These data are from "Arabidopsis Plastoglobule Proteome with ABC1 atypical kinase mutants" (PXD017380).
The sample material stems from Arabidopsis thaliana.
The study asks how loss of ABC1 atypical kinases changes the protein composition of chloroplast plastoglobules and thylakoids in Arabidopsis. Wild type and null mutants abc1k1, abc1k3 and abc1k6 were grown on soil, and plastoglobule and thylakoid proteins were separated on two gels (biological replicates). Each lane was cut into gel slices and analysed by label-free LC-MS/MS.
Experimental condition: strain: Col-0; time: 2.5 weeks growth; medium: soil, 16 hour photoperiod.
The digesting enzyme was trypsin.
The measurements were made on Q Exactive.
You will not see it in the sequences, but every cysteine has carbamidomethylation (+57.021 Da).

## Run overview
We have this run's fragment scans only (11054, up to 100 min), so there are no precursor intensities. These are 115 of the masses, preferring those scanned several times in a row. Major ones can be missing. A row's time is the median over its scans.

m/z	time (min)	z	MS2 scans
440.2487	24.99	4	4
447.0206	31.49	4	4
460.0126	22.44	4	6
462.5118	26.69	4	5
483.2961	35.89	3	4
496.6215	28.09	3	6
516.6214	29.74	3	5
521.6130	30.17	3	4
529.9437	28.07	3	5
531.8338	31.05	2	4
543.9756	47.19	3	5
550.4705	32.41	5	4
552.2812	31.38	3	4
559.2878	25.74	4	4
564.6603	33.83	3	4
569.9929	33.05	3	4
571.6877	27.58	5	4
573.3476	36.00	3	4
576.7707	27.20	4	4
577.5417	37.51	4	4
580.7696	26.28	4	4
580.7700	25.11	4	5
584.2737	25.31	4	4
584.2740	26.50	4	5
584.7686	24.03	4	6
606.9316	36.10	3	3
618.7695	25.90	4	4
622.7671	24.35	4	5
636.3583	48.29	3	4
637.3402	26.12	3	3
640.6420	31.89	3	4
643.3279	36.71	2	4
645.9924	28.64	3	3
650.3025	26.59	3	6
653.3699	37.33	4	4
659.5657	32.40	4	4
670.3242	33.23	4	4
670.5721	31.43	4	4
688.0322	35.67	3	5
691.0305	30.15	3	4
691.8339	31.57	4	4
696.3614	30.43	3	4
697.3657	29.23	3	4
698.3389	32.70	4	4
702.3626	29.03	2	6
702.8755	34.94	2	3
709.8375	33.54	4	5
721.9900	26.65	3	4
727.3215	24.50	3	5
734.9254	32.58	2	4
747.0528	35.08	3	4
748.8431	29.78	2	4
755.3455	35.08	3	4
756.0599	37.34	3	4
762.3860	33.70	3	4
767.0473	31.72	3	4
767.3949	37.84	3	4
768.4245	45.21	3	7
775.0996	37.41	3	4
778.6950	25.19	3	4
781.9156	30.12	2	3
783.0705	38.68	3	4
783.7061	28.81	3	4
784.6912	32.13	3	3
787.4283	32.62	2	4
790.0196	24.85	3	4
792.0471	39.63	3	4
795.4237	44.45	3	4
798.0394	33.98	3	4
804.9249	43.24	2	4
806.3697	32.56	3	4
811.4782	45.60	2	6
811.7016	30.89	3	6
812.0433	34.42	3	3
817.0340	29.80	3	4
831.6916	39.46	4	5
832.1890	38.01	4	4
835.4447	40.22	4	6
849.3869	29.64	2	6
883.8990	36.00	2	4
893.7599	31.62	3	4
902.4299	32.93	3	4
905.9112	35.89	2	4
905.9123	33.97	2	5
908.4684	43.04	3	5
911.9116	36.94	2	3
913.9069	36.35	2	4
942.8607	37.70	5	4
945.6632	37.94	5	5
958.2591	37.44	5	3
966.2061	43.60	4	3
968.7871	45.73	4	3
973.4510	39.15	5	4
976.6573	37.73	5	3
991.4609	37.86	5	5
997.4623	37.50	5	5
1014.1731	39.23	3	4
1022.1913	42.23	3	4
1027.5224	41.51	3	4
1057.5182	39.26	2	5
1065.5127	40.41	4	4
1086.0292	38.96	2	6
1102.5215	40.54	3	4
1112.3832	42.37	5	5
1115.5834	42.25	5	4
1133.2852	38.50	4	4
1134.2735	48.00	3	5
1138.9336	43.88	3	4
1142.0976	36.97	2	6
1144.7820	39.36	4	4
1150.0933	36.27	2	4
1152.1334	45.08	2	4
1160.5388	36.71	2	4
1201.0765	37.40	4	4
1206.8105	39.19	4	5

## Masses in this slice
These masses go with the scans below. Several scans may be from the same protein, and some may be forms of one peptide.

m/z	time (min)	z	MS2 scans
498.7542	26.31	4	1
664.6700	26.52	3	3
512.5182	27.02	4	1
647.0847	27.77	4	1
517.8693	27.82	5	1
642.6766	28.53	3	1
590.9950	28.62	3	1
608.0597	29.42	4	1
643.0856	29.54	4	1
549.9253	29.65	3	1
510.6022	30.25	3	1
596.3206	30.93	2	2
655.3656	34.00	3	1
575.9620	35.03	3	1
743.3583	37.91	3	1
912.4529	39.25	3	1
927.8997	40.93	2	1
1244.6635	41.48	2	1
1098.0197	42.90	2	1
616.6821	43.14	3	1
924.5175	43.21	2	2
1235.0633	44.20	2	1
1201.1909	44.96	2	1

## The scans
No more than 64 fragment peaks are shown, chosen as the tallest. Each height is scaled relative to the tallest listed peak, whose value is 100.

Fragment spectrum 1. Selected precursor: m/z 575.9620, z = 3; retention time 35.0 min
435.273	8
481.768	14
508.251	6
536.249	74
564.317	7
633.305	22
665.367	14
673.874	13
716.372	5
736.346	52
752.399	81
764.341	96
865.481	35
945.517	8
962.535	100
Sequences that fit: {"RYSEPMPLSTELFR": "99%"}
Protein: Uncharacterized methyltransferase At1g78140, chloroplastic (At1g78140, Q8LBV4)
Fragment matches:
m/z 962.54: y8
m/z 764.34: b6
m/z 752.40: y6
m/z 536.25: b4
m/z 736.35: a6
m/z 865.48: y7
m/z 633.31: b5
m/z 665.37: y5
m/z 481.77: y8++
m/z 945.52: y8-NH3
m/z 435.27: y3
m/z 564.32: y4
m/z 508.25: a4

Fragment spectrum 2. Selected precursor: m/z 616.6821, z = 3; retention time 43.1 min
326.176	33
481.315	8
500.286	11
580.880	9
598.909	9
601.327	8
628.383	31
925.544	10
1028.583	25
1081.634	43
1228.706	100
Sequences that fit: {"SLASEIKPVVGFPVEYL": "90%"}
Protein: Uncharacterized oxidoreductase At1g06690, chloroplastic (At1g06690, Q94A68)
Fragment matches:
m/z 1228.71: b12
m/z 1081.63: b11
m/z 500.29: internal PVVGF
m/z 925.54: b9
m/z 601.33: b6

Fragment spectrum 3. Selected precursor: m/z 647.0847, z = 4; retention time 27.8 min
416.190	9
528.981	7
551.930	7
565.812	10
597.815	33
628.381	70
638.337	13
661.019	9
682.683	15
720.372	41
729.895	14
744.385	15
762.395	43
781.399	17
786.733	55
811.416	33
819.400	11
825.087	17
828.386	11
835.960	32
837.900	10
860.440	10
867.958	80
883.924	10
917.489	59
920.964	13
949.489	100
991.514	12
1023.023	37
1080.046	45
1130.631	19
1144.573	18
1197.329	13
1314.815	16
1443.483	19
Sequences that fit: {"INAGANFYIVGRDPAGM[Oxidation]GHPVEKR": "90%"}
Protein: ATP sulfurylase 1, chloroplastic (APS1, Q9LIK9) (or a close relative)
Fragment matches:
m/z 949.49: y17++
m/z 867.96: y16++
m/z 628.38: y5
m/z 917.49: y17-CH4SO++
m/z 786.73: y22+++
m/z 1080.05: y19++
m/z 720.37: y19+++
m/z 1023.02: y18++
m/z 811.42: y15++
m/z 835.96: y16-CH4SO++

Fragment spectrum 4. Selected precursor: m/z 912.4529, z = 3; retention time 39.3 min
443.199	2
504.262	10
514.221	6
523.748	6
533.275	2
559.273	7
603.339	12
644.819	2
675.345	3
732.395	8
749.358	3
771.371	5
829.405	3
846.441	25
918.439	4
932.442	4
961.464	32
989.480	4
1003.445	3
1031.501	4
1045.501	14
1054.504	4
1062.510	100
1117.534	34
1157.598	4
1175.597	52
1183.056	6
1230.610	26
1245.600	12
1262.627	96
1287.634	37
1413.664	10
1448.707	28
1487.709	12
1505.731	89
Sequences that fit: {"NAEQAKEFAGAIGWSLTDNEVSELR": "99%"}
Protein: Uncharacterized oxidoreductase At1g06690, chloroplastic (At1g06690, Q94A68)
Fragment matches:
m/z 1062.51: y9
m/z 1262.63: y11
m/z 1505.73: y13
m/z 1175.60: y10
m/z 1287.63: b13
m/z 1117.53: b11
m/z 961.46: y8
m/z 1448.71: y12
m/z 1230.61: b12
m/z 846.44: y7
m/z 1045.50: y9-NH3
m/z 1245.60: y11-NH3
m/z 603.34: y5
m/z 1487.71: y13-H2O
m/z 732.40: y6
m/z 559.27: b11++
m/z 523.75: b10++
m/z 514.22: b5
m/z 771.37: b7
m/z 1157.60: y10-H2O
m/z 918.44: b8
m/z 989.48: b9
m/z 829.41: y7-NH3
m/z 443.20: b4

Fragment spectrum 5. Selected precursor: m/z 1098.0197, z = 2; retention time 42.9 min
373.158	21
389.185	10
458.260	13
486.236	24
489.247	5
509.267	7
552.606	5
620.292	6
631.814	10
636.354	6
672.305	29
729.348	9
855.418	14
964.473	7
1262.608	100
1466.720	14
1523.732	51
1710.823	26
Sequences that fit: {"[Gln->pyro-Glu]-QNFIWGGFPGPEKEFEMAK": "60%"}
Protein: Uncharacterized methyltransferase At1g78140, chloroplastic (At1g78140, Q8LBV4), if the peptide is right
Fragment matches:
m/z 1262.61: y11
m/z 1523.73: y14
m/z 672.31: b5
m/z 486.24: b4
m/z 373.16: b3
m/z 855.42: y15++
m/z 1466.72: y13
m/z 631.81: y11++
m/z 729.35: b6

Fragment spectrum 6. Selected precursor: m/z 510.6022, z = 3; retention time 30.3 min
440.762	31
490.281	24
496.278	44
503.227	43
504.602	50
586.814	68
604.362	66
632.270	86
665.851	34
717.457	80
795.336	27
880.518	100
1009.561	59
Sequences that fit: {"QAGTYEYLDKITK": "99%"}
Protein: Glutamate-1-semialdehyde 2,1-aminomutase 1, chloroplastic (GSA1, P42799)
Fragment matches:
m/z 880.52: y7
m/z 632.27: b6-H2O
m/z 717.46: y6
m/z 586.81: y9++
m/z 604.36: y5
m/z 1009.56: y8
m/z 504.60: p-H2O+++
m/z 496.28: y8-H2O++
m/z 503.23: b5-H2O
m/z 665.85: y11++
m/z 440.76: y7++
m/z 795.34: b7-H2O

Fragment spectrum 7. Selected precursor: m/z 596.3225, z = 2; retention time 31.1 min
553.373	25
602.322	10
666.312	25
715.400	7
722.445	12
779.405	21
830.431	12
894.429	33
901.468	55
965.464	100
Sequences that fit: {"LLADLAM[Oxidation]ETAK": "90%"}
Protein: Heme-binding-like protein At3g10130, chloroplastic (At3g10130, Q9SR77)
Fragment matches:
m/z 965.46: y9
m/z 901.47: y9-CH4SO
m/z 894.43: y8
m/z 666.31: y6
m/z 779.41: y7
m/z 830.43: y8-CH4SO
m/z 715.40: y7-CH4SO

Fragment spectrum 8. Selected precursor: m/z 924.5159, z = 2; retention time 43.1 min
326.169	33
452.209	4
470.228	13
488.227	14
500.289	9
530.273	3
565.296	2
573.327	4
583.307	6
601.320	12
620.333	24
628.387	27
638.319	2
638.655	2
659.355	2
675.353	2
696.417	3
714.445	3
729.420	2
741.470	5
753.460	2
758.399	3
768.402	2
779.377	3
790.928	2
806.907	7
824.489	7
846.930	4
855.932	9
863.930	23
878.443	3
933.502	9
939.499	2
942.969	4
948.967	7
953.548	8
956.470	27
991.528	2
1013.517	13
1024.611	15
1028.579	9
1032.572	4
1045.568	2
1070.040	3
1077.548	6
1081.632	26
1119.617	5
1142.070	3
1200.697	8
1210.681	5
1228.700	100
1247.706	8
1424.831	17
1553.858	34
The same neutral mass as scan 2, in a different charge state and at about the same time. Recurring here: scan 2's b6, b11 and b12.
Sequences that fit: {"SLASEIKPVVGFPVEYL": "99%"}
Protein: Uncharacterized oxidoreductase At1g06690, chloroplastic (At1g06690, Q94A68)
Fragment matches:
m/z 1228.70: b12
m/z 1553.86: b15
m/z 1081.63: b11
m/z 620.33: y5
m/z 1424.83: b14
m/z 1024.61: b10
m/z 470.23: b5-H2O
m/z 601.32: b6
m/z 500.29: internal PVVGF
m/z 1247.71: y11
m/z 583.31: b6-H2O
m/z 1119.62: y10
m/z 1210.68: b12-H2O
m/z 573.33: a6
m/z 729.42: b7

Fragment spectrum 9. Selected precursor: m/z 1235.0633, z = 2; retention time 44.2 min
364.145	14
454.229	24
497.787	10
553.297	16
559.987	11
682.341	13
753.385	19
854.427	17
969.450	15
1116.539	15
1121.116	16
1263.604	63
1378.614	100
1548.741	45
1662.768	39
Sequences that fit: {"GAFDTSLDNGIDFFDTAEVYGSK": "99%"}
Protein: Uncharacterized oxidoreductase At1g06690, chloroplastic (At1g06690, Q94A68)
Fragment matches:
m/z 1378.61: y12
m/z 1263.60: y11
m/z 1548.74: y14
m/z 1662.77: y15
m/z 454.23: y4
m/z 753.39: y7
m/z 854.43: y8
m/z 553.30: y5
m/z 1116.54: y10
m/z 969.45: y9
m/z 682.34: y6

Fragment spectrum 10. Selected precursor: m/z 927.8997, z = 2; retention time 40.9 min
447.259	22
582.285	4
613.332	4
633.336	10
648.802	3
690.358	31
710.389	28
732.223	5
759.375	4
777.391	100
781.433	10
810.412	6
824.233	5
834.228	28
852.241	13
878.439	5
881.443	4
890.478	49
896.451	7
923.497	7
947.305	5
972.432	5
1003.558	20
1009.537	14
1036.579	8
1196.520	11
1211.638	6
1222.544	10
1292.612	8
Sequences that fit: unknown

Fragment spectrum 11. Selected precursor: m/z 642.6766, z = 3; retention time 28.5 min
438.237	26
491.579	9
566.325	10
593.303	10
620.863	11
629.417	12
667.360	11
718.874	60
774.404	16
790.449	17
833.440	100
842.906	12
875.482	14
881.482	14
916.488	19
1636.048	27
Sequences that fit: {"FLTQSGTFKDGDLRVNK": "90%"}
Protein: Mitogen-activated protein kinase kinase 1 (MKK1, Q94A06) (or a close relative)
Fragment matches:
m/z 833.44: b15++
m/z 718.87: y13++
m/z 916.49: y8
m/z 774.40: y14-NH3++
m/z 629.42: y5

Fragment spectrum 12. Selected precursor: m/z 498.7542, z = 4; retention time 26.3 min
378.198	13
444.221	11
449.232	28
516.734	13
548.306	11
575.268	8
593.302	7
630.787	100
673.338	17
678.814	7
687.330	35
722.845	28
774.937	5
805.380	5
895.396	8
Sequences that fit: {"RSYSGNETHLDLAVASGSK": "90%"}
Protein: Uncharacterized methyltransferase At1g78140, chloroplastic (At1g78140, Q8LBV4)
Fragment matches:
m/z 630.79: b11++
m/z 687.33: b12++
m/z 722.85: b13++
m/z 449.23: y5
m/z 378.20: y4
m/z 516.73: b9++
m/z 548.31: y6
m/z 895.40: b8
m/z 678.81: b12-NH3++

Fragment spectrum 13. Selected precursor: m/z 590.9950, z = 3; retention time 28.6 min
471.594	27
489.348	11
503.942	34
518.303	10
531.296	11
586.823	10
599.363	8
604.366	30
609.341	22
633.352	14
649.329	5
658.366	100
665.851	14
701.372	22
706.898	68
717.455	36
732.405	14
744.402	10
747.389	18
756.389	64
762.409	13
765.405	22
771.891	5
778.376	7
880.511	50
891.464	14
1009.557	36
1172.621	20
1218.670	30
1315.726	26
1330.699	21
Against scan 6, this peptide measures about 241.18 Da heavier. Shared peaks include that scan's y5, y6, y7, y8, y9++ and y11++.
Sequences that fit: {"LKQAGTYEYLDKITK": "99%"}
Protein: Glutamate-1-semialdehyde 2,1-aminomutase 1, chloroplastic (GSA1, P42799)
Fragment matches:
m/z 756.39: y13-H2O++
m/z 880.51: y7
m/z 1009.56: y8
m/z 717.46: y6
m/z 604.37: y5
m/z 701.37: y12++
m/z 765.41: y13++
m/z 1330.70: y11
m/z 1172.62: y9
m/z 891.46: b8
m/z 665.85: y11++
m/z 762.41: b7
m/z 489.35: y4
m/z 586.82: y9++
m/z 744.40: b7-H2O
m/z 599.36: b6

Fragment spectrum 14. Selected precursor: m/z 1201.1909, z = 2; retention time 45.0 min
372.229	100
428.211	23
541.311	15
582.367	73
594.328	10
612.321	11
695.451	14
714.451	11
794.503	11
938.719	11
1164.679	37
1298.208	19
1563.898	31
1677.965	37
Sequences that fit: {"TPTQIALNWLVAQGNVIPIPGAK": "90%"}
Protein: Uncharacterized oxidoreductase At1g06690, chloroplastic (At1g06690, Q94A68)
Fragment matches:
m/z 372.23: y4
m/z 582.37: y6
m/z 1164.68: y12
m/z 428.21: b4
m/z 541.31: b5
m/z 695.45: y7
m/z 794.50: y8
m/z 594.33: b6-H2O

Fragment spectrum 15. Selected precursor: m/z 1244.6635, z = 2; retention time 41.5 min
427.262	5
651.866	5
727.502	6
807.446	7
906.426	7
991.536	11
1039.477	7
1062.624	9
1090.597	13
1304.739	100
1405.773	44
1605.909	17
Sequences that fit: {"VLVDYYESLTPAGNGRLPEVVPV as its M+1 isotope": "60%"}
Protein: ATP sulfurylase 1, chloroplastic (APS1, Q9LIK9), if the peptide is right
Fragment matches:
m/z 1304.74: y13
m/z 1405.77: y14
m/z 1605.91: y16
m/z 427.26: b4

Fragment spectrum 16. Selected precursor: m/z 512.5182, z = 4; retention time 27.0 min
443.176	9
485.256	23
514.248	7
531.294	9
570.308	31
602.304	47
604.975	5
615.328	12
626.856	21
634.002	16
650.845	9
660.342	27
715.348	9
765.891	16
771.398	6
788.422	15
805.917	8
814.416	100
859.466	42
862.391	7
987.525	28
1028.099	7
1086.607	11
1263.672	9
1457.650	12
Sequences that fit: {"FSGKPTEDVVQAKENELR": "99%"}
Protein: SOUL heme-binding family protein (HBP5, F4K452)
Fragment matches:
m/z 814.42: y14++
m/z 859.47: y7
m/z 987.53: y8
m/z 660.34: y5
m/z 485.26: y8-H2O++
m/z 765.89: y13++
m/z 634.00: y17+++
m/z 788.42: y6
m/z 1086.61: y9
m/z 531.29: y4
m/z 443.18: internal PTED
m/z 650.85: y11++
m/z 805.92: y14-NH3++
m/z 862.39: b8
m/z 771.40: y6-NH3
m/z 604.98: y16+++

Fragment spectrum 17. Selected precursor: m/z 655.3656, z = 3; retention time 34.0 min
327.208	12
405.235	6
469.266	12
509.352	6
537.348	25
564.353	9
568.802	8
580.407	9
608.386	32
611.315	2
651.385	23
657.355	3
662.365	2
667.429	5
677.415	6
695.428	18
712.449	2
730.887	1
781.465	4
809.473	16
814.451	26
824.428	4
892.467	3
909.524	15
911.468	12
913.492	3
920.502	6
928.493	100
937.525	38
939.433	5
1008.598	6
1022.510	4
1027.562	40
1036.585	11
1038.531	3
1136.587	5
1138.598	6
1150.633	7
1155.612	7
Sequences that fit: {"RGIPLASNQVNYSLIYR": "99%"}
Protein: Uncharacterized oxidoreductase At1g06690, chloroplastic (At1g06690, Q94A68)
Fragment matches:
m/z 928.49: y7
m/z 1027.56: y8
m/z 937.53: b9
m/z 608.39: b6
m/z 814.45: y6
m/z 537.35: b5
m/z 651.39: y5
m/z 695.43: b7
m/z 809.47: b8
m/z 909.52: a9
m/z 327.21: b3
m/z 469.27: b9++
m/z 911.47: y7-NH3
m/z 1036.59: b10
m/z 564.35: y4
m/z 1155.61: y9
m/z 1150.63: b11
m/z 1138.60: y9-NH3
m/z 1008.60: a10
m/z 677.42: b7-H2O
m/z 920.50: b9-NH3
m/z 405.24: b8++
m/z 667.43: a7
m/z 781.47: a8
m/z 657.36: b12++
m/z 611.32: internal PLASNQ

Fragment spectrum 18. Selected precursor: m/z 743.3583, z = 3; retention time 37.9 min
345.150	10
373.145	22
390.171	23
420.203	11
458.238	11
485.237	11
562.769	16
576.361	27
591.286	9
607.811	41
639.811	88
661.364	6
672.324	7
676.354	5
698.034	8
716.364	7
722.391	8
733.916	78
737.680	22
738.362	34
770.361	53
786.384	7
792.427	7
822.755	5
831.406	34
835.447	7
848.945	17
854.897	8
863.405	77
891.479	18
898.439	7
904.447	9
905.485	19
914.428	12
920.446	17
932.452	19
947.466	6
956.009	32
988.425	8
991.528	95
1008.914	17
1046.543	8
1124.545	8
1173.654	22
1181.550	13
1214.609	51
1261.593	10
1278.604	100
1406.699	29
Sequences that fit: {"QNFIWGGFPGPEKEFEM[Oxidation]AK": "90%"}
Protein: Uncharacterized methyltransferase At1g78140, chloroplastic (At1g78140, Q8LBV4)
Fragment matches:
m/z 1278.60: y11
m/z 639.81: y11++
m/z 863.41: y15++
m/z 770.36: y14++
m/z 1214.61: y11-CH4SO
m/z 607.81: y11-CH4SO++
m/z 831.41: y15-CH4SO++
m/z 738.36: y14-CH4SO++
m/z 390.17: b3
m/z 373.15: b3-NH3
m/z 737.68: p-NH3+++
m/z 932.45: b16++
m/z 562.77: y9++
m/z 1181.55: y10
m/z 1261.59: y11-NH3
m/z 591.29: y10++
m/z 854.90: y15-NH3++
m/z 1124.55: y9
m/z 672.32: b5-NH3
m/z 898.44: y7

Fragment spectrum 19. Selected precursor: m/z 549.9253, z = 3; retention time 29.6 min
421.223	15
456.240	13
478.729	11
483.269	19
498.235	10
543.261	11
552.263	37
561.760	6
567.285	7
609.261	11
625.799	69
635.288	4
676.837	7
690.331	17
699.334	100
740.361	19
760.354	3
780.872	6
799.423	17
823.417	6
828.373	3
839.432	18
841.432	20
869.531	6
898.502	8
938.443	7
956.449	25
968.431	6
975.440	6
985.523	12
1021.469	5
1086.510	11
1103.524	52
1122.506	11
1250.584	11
Sequences that fit: {"SYFFFDGRHNTEK": "99%"}
Protein: GDSL esterase/lipase ESM1 (ESM1, Q9LJG3)
Fragment matches:
m/z 699.33: y11++
m/z 625.80: y10++
m/z 1103.52: y9
m/z 552.26: y9++
m/z 956.45: y8
m/z 841.43: y7
m/z 690.33: y11-H2O++
m/z 421.22: y7++
m/z 478.73: y8++
m/z 1250.58: y10
m/z 1086.51: y9-NH3
m/z 543.26: y9-H2O++
m/z 938.44: y8-H2O
m/z 780.87: y12++
m/z 823.42: y7-H2O

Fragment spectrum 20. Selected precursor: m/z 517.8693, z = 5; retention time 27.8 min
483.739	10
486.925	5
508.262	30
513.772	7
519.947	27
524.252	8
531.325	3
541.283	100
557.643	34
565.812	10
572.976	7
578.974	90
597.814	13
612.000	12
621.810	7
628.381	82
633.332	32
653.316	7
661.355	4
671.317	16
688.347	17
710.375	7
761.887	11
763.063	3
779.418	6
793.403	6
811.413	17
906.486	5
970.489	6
Sequences that fit: {"INAGANFYIVGRDPAGM[Oxidation]GHPVEKR": "90%"}
Protein: ATP sulfurylase 1, chloroplastic (APS1, Q9LIK9) (or a close relative)
Fragment matches:
m/z 541.28: b6
m/z 578.97: y16+++
m/z 628.38: y5
m/z 633.33: y17+++
m/z 508.26: y14+++
m/z 811.41: y15++
m/z 688.35: b7
m/z 671.32: b7-NH3
m/z 597.81: y11++
m/z 761.89: y14++
m/z 565.81: y11-CH4SO++
m/z 524.25: b6-NH3
m/z 653.32: b19+++
m/z 513.77: y9++
m/z 779.42: y15-CH4SO++
m/z 970.49: b19-H2O++
m/z 763.06: y21+++
m/z 531.33: y4

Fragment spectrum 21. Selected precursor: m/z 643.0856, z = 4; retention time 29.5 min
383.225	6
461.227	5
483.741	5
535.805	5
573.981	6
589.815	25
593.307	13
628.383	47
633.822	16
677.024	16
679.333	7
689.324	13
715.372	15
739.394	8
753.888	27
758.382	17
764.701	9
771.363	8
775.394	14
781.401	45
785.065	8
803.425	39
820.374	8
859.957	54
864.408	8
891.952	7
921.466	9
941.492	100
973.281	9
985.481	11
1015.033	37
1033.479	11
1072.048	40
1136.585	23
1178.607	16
Compared with scan 3, the neutral mass is about 16.00 Da lighter. The peaks in common include that scan's y5. Moved by the same mass, divided by the ion's charge: that scan's y15++ to 803.43, y16++ to 859.96, y17++ to 941.49, y18++ to 1015.03, y19++ to 1072.05.
Sequences that fit: {"INAGANFYIVGRDPAGMGHPVEKR": "90%"}
Protein: ATP sulfurylase 1, chloroplastic (APS1, Q9LIK9) (or a close relative)
Fragment matches:
m/z 941.49: y17++
m/z 859.96: y16++
m/z 628.38: y5
m/z 781.40: y22+++
m/z 1072.05: y19++
m/z 803.43: y15++
m/z 1015.03: y18++
m/z 753.89: y14++
m/z 589.82: y11++
m/z 677.02: y18+++
m/z 1178.61: y11
m/z 383.23: y6++

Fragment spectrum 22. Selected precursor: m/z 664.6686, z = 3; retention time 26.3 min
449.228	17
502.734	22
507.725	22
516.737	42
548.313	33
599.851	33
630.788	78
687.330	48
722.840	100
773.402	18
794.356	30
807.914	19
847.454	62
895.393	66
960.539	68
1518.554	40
Same neutral mass as scan 12, in a different charge state and at about the same time. Shared peaks include that scan's b8, b9++, b11++, b12++, b13++, y5 and y6.
Sequences that fit: {"RSYSGNETHLDLAVASGSK": "90%"}
Protein: Uncharacterized methyltransferase At1g78140, chloroplastic (At1g78140, Q8LBV4)
Fragment matches:
m/z 722.84: b13++
m/z 630.79: b11++
m/z 960.54: y10
m/z 895.39: b8
m/z 847.45: y9
m/z 687.33: b12++
m/z 516.74: b9++
m/z 548.31: y6
m/z 794.36: b7
m/z 507.73: b9-H2O++
m/z 449.23: y5

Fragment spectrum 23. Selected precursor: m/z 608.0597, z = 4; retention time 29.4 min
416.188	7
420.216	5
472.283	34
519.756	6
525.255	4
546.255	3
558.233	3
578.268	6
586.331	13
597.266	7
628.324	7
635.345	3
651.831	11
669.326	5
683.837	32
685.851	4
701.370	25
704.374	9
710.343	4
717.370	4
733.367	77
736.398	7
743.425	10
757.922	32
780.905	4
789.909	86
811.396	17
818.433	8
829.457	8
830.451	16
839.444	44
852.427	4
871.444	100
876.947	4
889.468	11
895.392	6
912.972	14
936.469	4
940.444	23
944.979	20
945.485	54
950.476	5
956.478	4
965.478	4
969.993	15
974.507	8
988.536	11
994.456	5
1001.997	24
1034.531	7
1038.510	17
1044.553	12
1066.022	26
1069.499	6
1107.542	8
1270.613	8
Relative to scan 3, the neutral mass is about 156.10 Da lighter. Moved by the same mass, divided by the ion's charge: scan 3's y5 to 472.28 (y4 here), y15++ to 733.37 (y14++ here), y16++ to 789.91 (y15++ here), y17++ to 871.44 (y16++ here), y18++ to 944.98 (y17++ here).
Sequences that fit: {"INAGANFYIVGRDPAGM[Oxidation]GHPVEK": "90%"}
Protein: ATP sulfurylase 1, chloroplastic (APS1, Q9LIK9) (or a close relative)
Fragment matches:
m/z 871.44: y16++
m/z 789.91: y15++
m/z 733.37: y14++
m/z 839.44: y16-CH4SO++
m/z 472.28: y4
m/z 683.84: y13++
m/z 1066.02: y20++
m/z 701.37: y14-CH4SO++
m/z 1002.00: y18++
m/z 944.98: y17++
m/z 1038.51: y10
m/z 969.99: y18-CH4SO++
m/z 912.97: y17-CH4SO++
m/z 651.83: y13-CH4SO++
m/z 974.51: y10-CH4SO
m/z 519.76: y10++
m/z 936.47: y17-NH3++
m/z 780.91: y15-H2O++

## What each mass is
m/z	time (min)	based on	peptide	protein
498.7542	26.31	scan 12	RSYSGNETHLDLAVASGSK	At1g78140
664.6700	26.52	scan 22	RSYSGNETHLDLAVASGSK	At1g78140
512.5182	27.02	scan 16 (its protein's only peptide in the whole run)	FSGKPTEDVVQAKENELR	HBP5 (rests on one peptide)
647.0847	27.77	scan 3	INAGANFYIVGRDPAGM[Oxidation]GHPVEKR	APS1 (or a close relative)
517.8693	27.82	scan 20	INAGANFYIVGRDPAGM[Oxidation]GHPVEKR	APS1 (or a close relative)
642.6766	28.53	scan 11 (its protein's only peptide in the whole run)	FLTQSGTFKDGDLRVNK	MKK1 (or a close relative) (rests on one peptide)
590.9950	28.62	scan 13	LKQAGTYEYLDKITK	GSA1
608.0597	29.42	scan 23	INAGANFYIVGRDPAGM[Oxidation]GHPVEK	APS1 (or a close relative)
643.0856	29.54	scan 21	INAGANFYIVGRDPAGMGHPVEKR	APS1 (or a close relative)
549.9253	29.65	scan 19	SYFFFDGRHNTEK	ESM1
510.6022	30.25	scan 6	QAGTYEYLDKITK	GSA1
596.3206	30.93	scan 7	LLADLAM[Oxidation]ETAK	At3g10130
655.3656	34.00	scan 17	RGIPLASNQVNYSLIYR	At1g06690
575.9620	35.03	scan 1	RYSEPMPLSTELFR	At1g78140
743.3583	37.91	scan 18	QNFIWGGFPGPEKEFEM[Oxidation]AK	At1g78140
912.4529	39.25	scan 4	NAEQAKEFAGAIGWSLTDNEVSELR	At1g06690
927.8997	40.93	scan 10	unassigned	-
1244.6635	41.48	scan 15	VLVDYYESLTPAGNGRLPEVVPV as its M+1 isotope (uncertain)	APS1, if the peptide is right
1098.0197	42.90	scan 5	[Gln->pyro-Glu]-QNFIWGGFPGPEKEFEMAK (uncertain)	At1g78140, if the peptide is right
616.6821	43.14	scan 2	SLASEIKPVVGFPVEYL	At1g06690
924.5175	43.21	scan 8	SLASEIKPVVGFPVEYL	At1g06690
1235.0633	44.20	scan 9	GAFDTSLDNGIDFFDTAEVYGSK	At1g06690
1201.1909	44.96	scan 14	TPTQIALNWLVAQGNVIPIPGAK	At1g06690

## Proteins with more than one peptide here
- Scans 1, 12, 18 and 22: 3 peptides of Uncharacterized methyltransferase At1g78140, chloroplastic (At1g78140, Q8LBV4). These scans cover residues 111-143 and 157-175 of its 355 residues. Scan 5 may belong here too.
- Scans 2, 4, 8, 9, 14 and 17: 5 peptides of Uncharacterized oxidoreductase At1g06690, chloroplastic (At1g06690, Q94A68). These scans cover residues 89-111, 225-241 and 313-377 of its 377 residues.
- Scans 3, 20, 21 and 23: 2 peptides of ATP sulfurylase 1, chloroplastic (APS1, Q9LIK9). These scans cover residues 339-362 of its 463 residues. Each could also come from a close relative. Scan 15 may belong here too.
- Scans 6 and 13: 2 peptides of Glutamate-1-semialdehyde 2,1-aminomutase 1, chloroplastic (GSA1, P42799). These scans cover residues 364-378 of its 474 residues.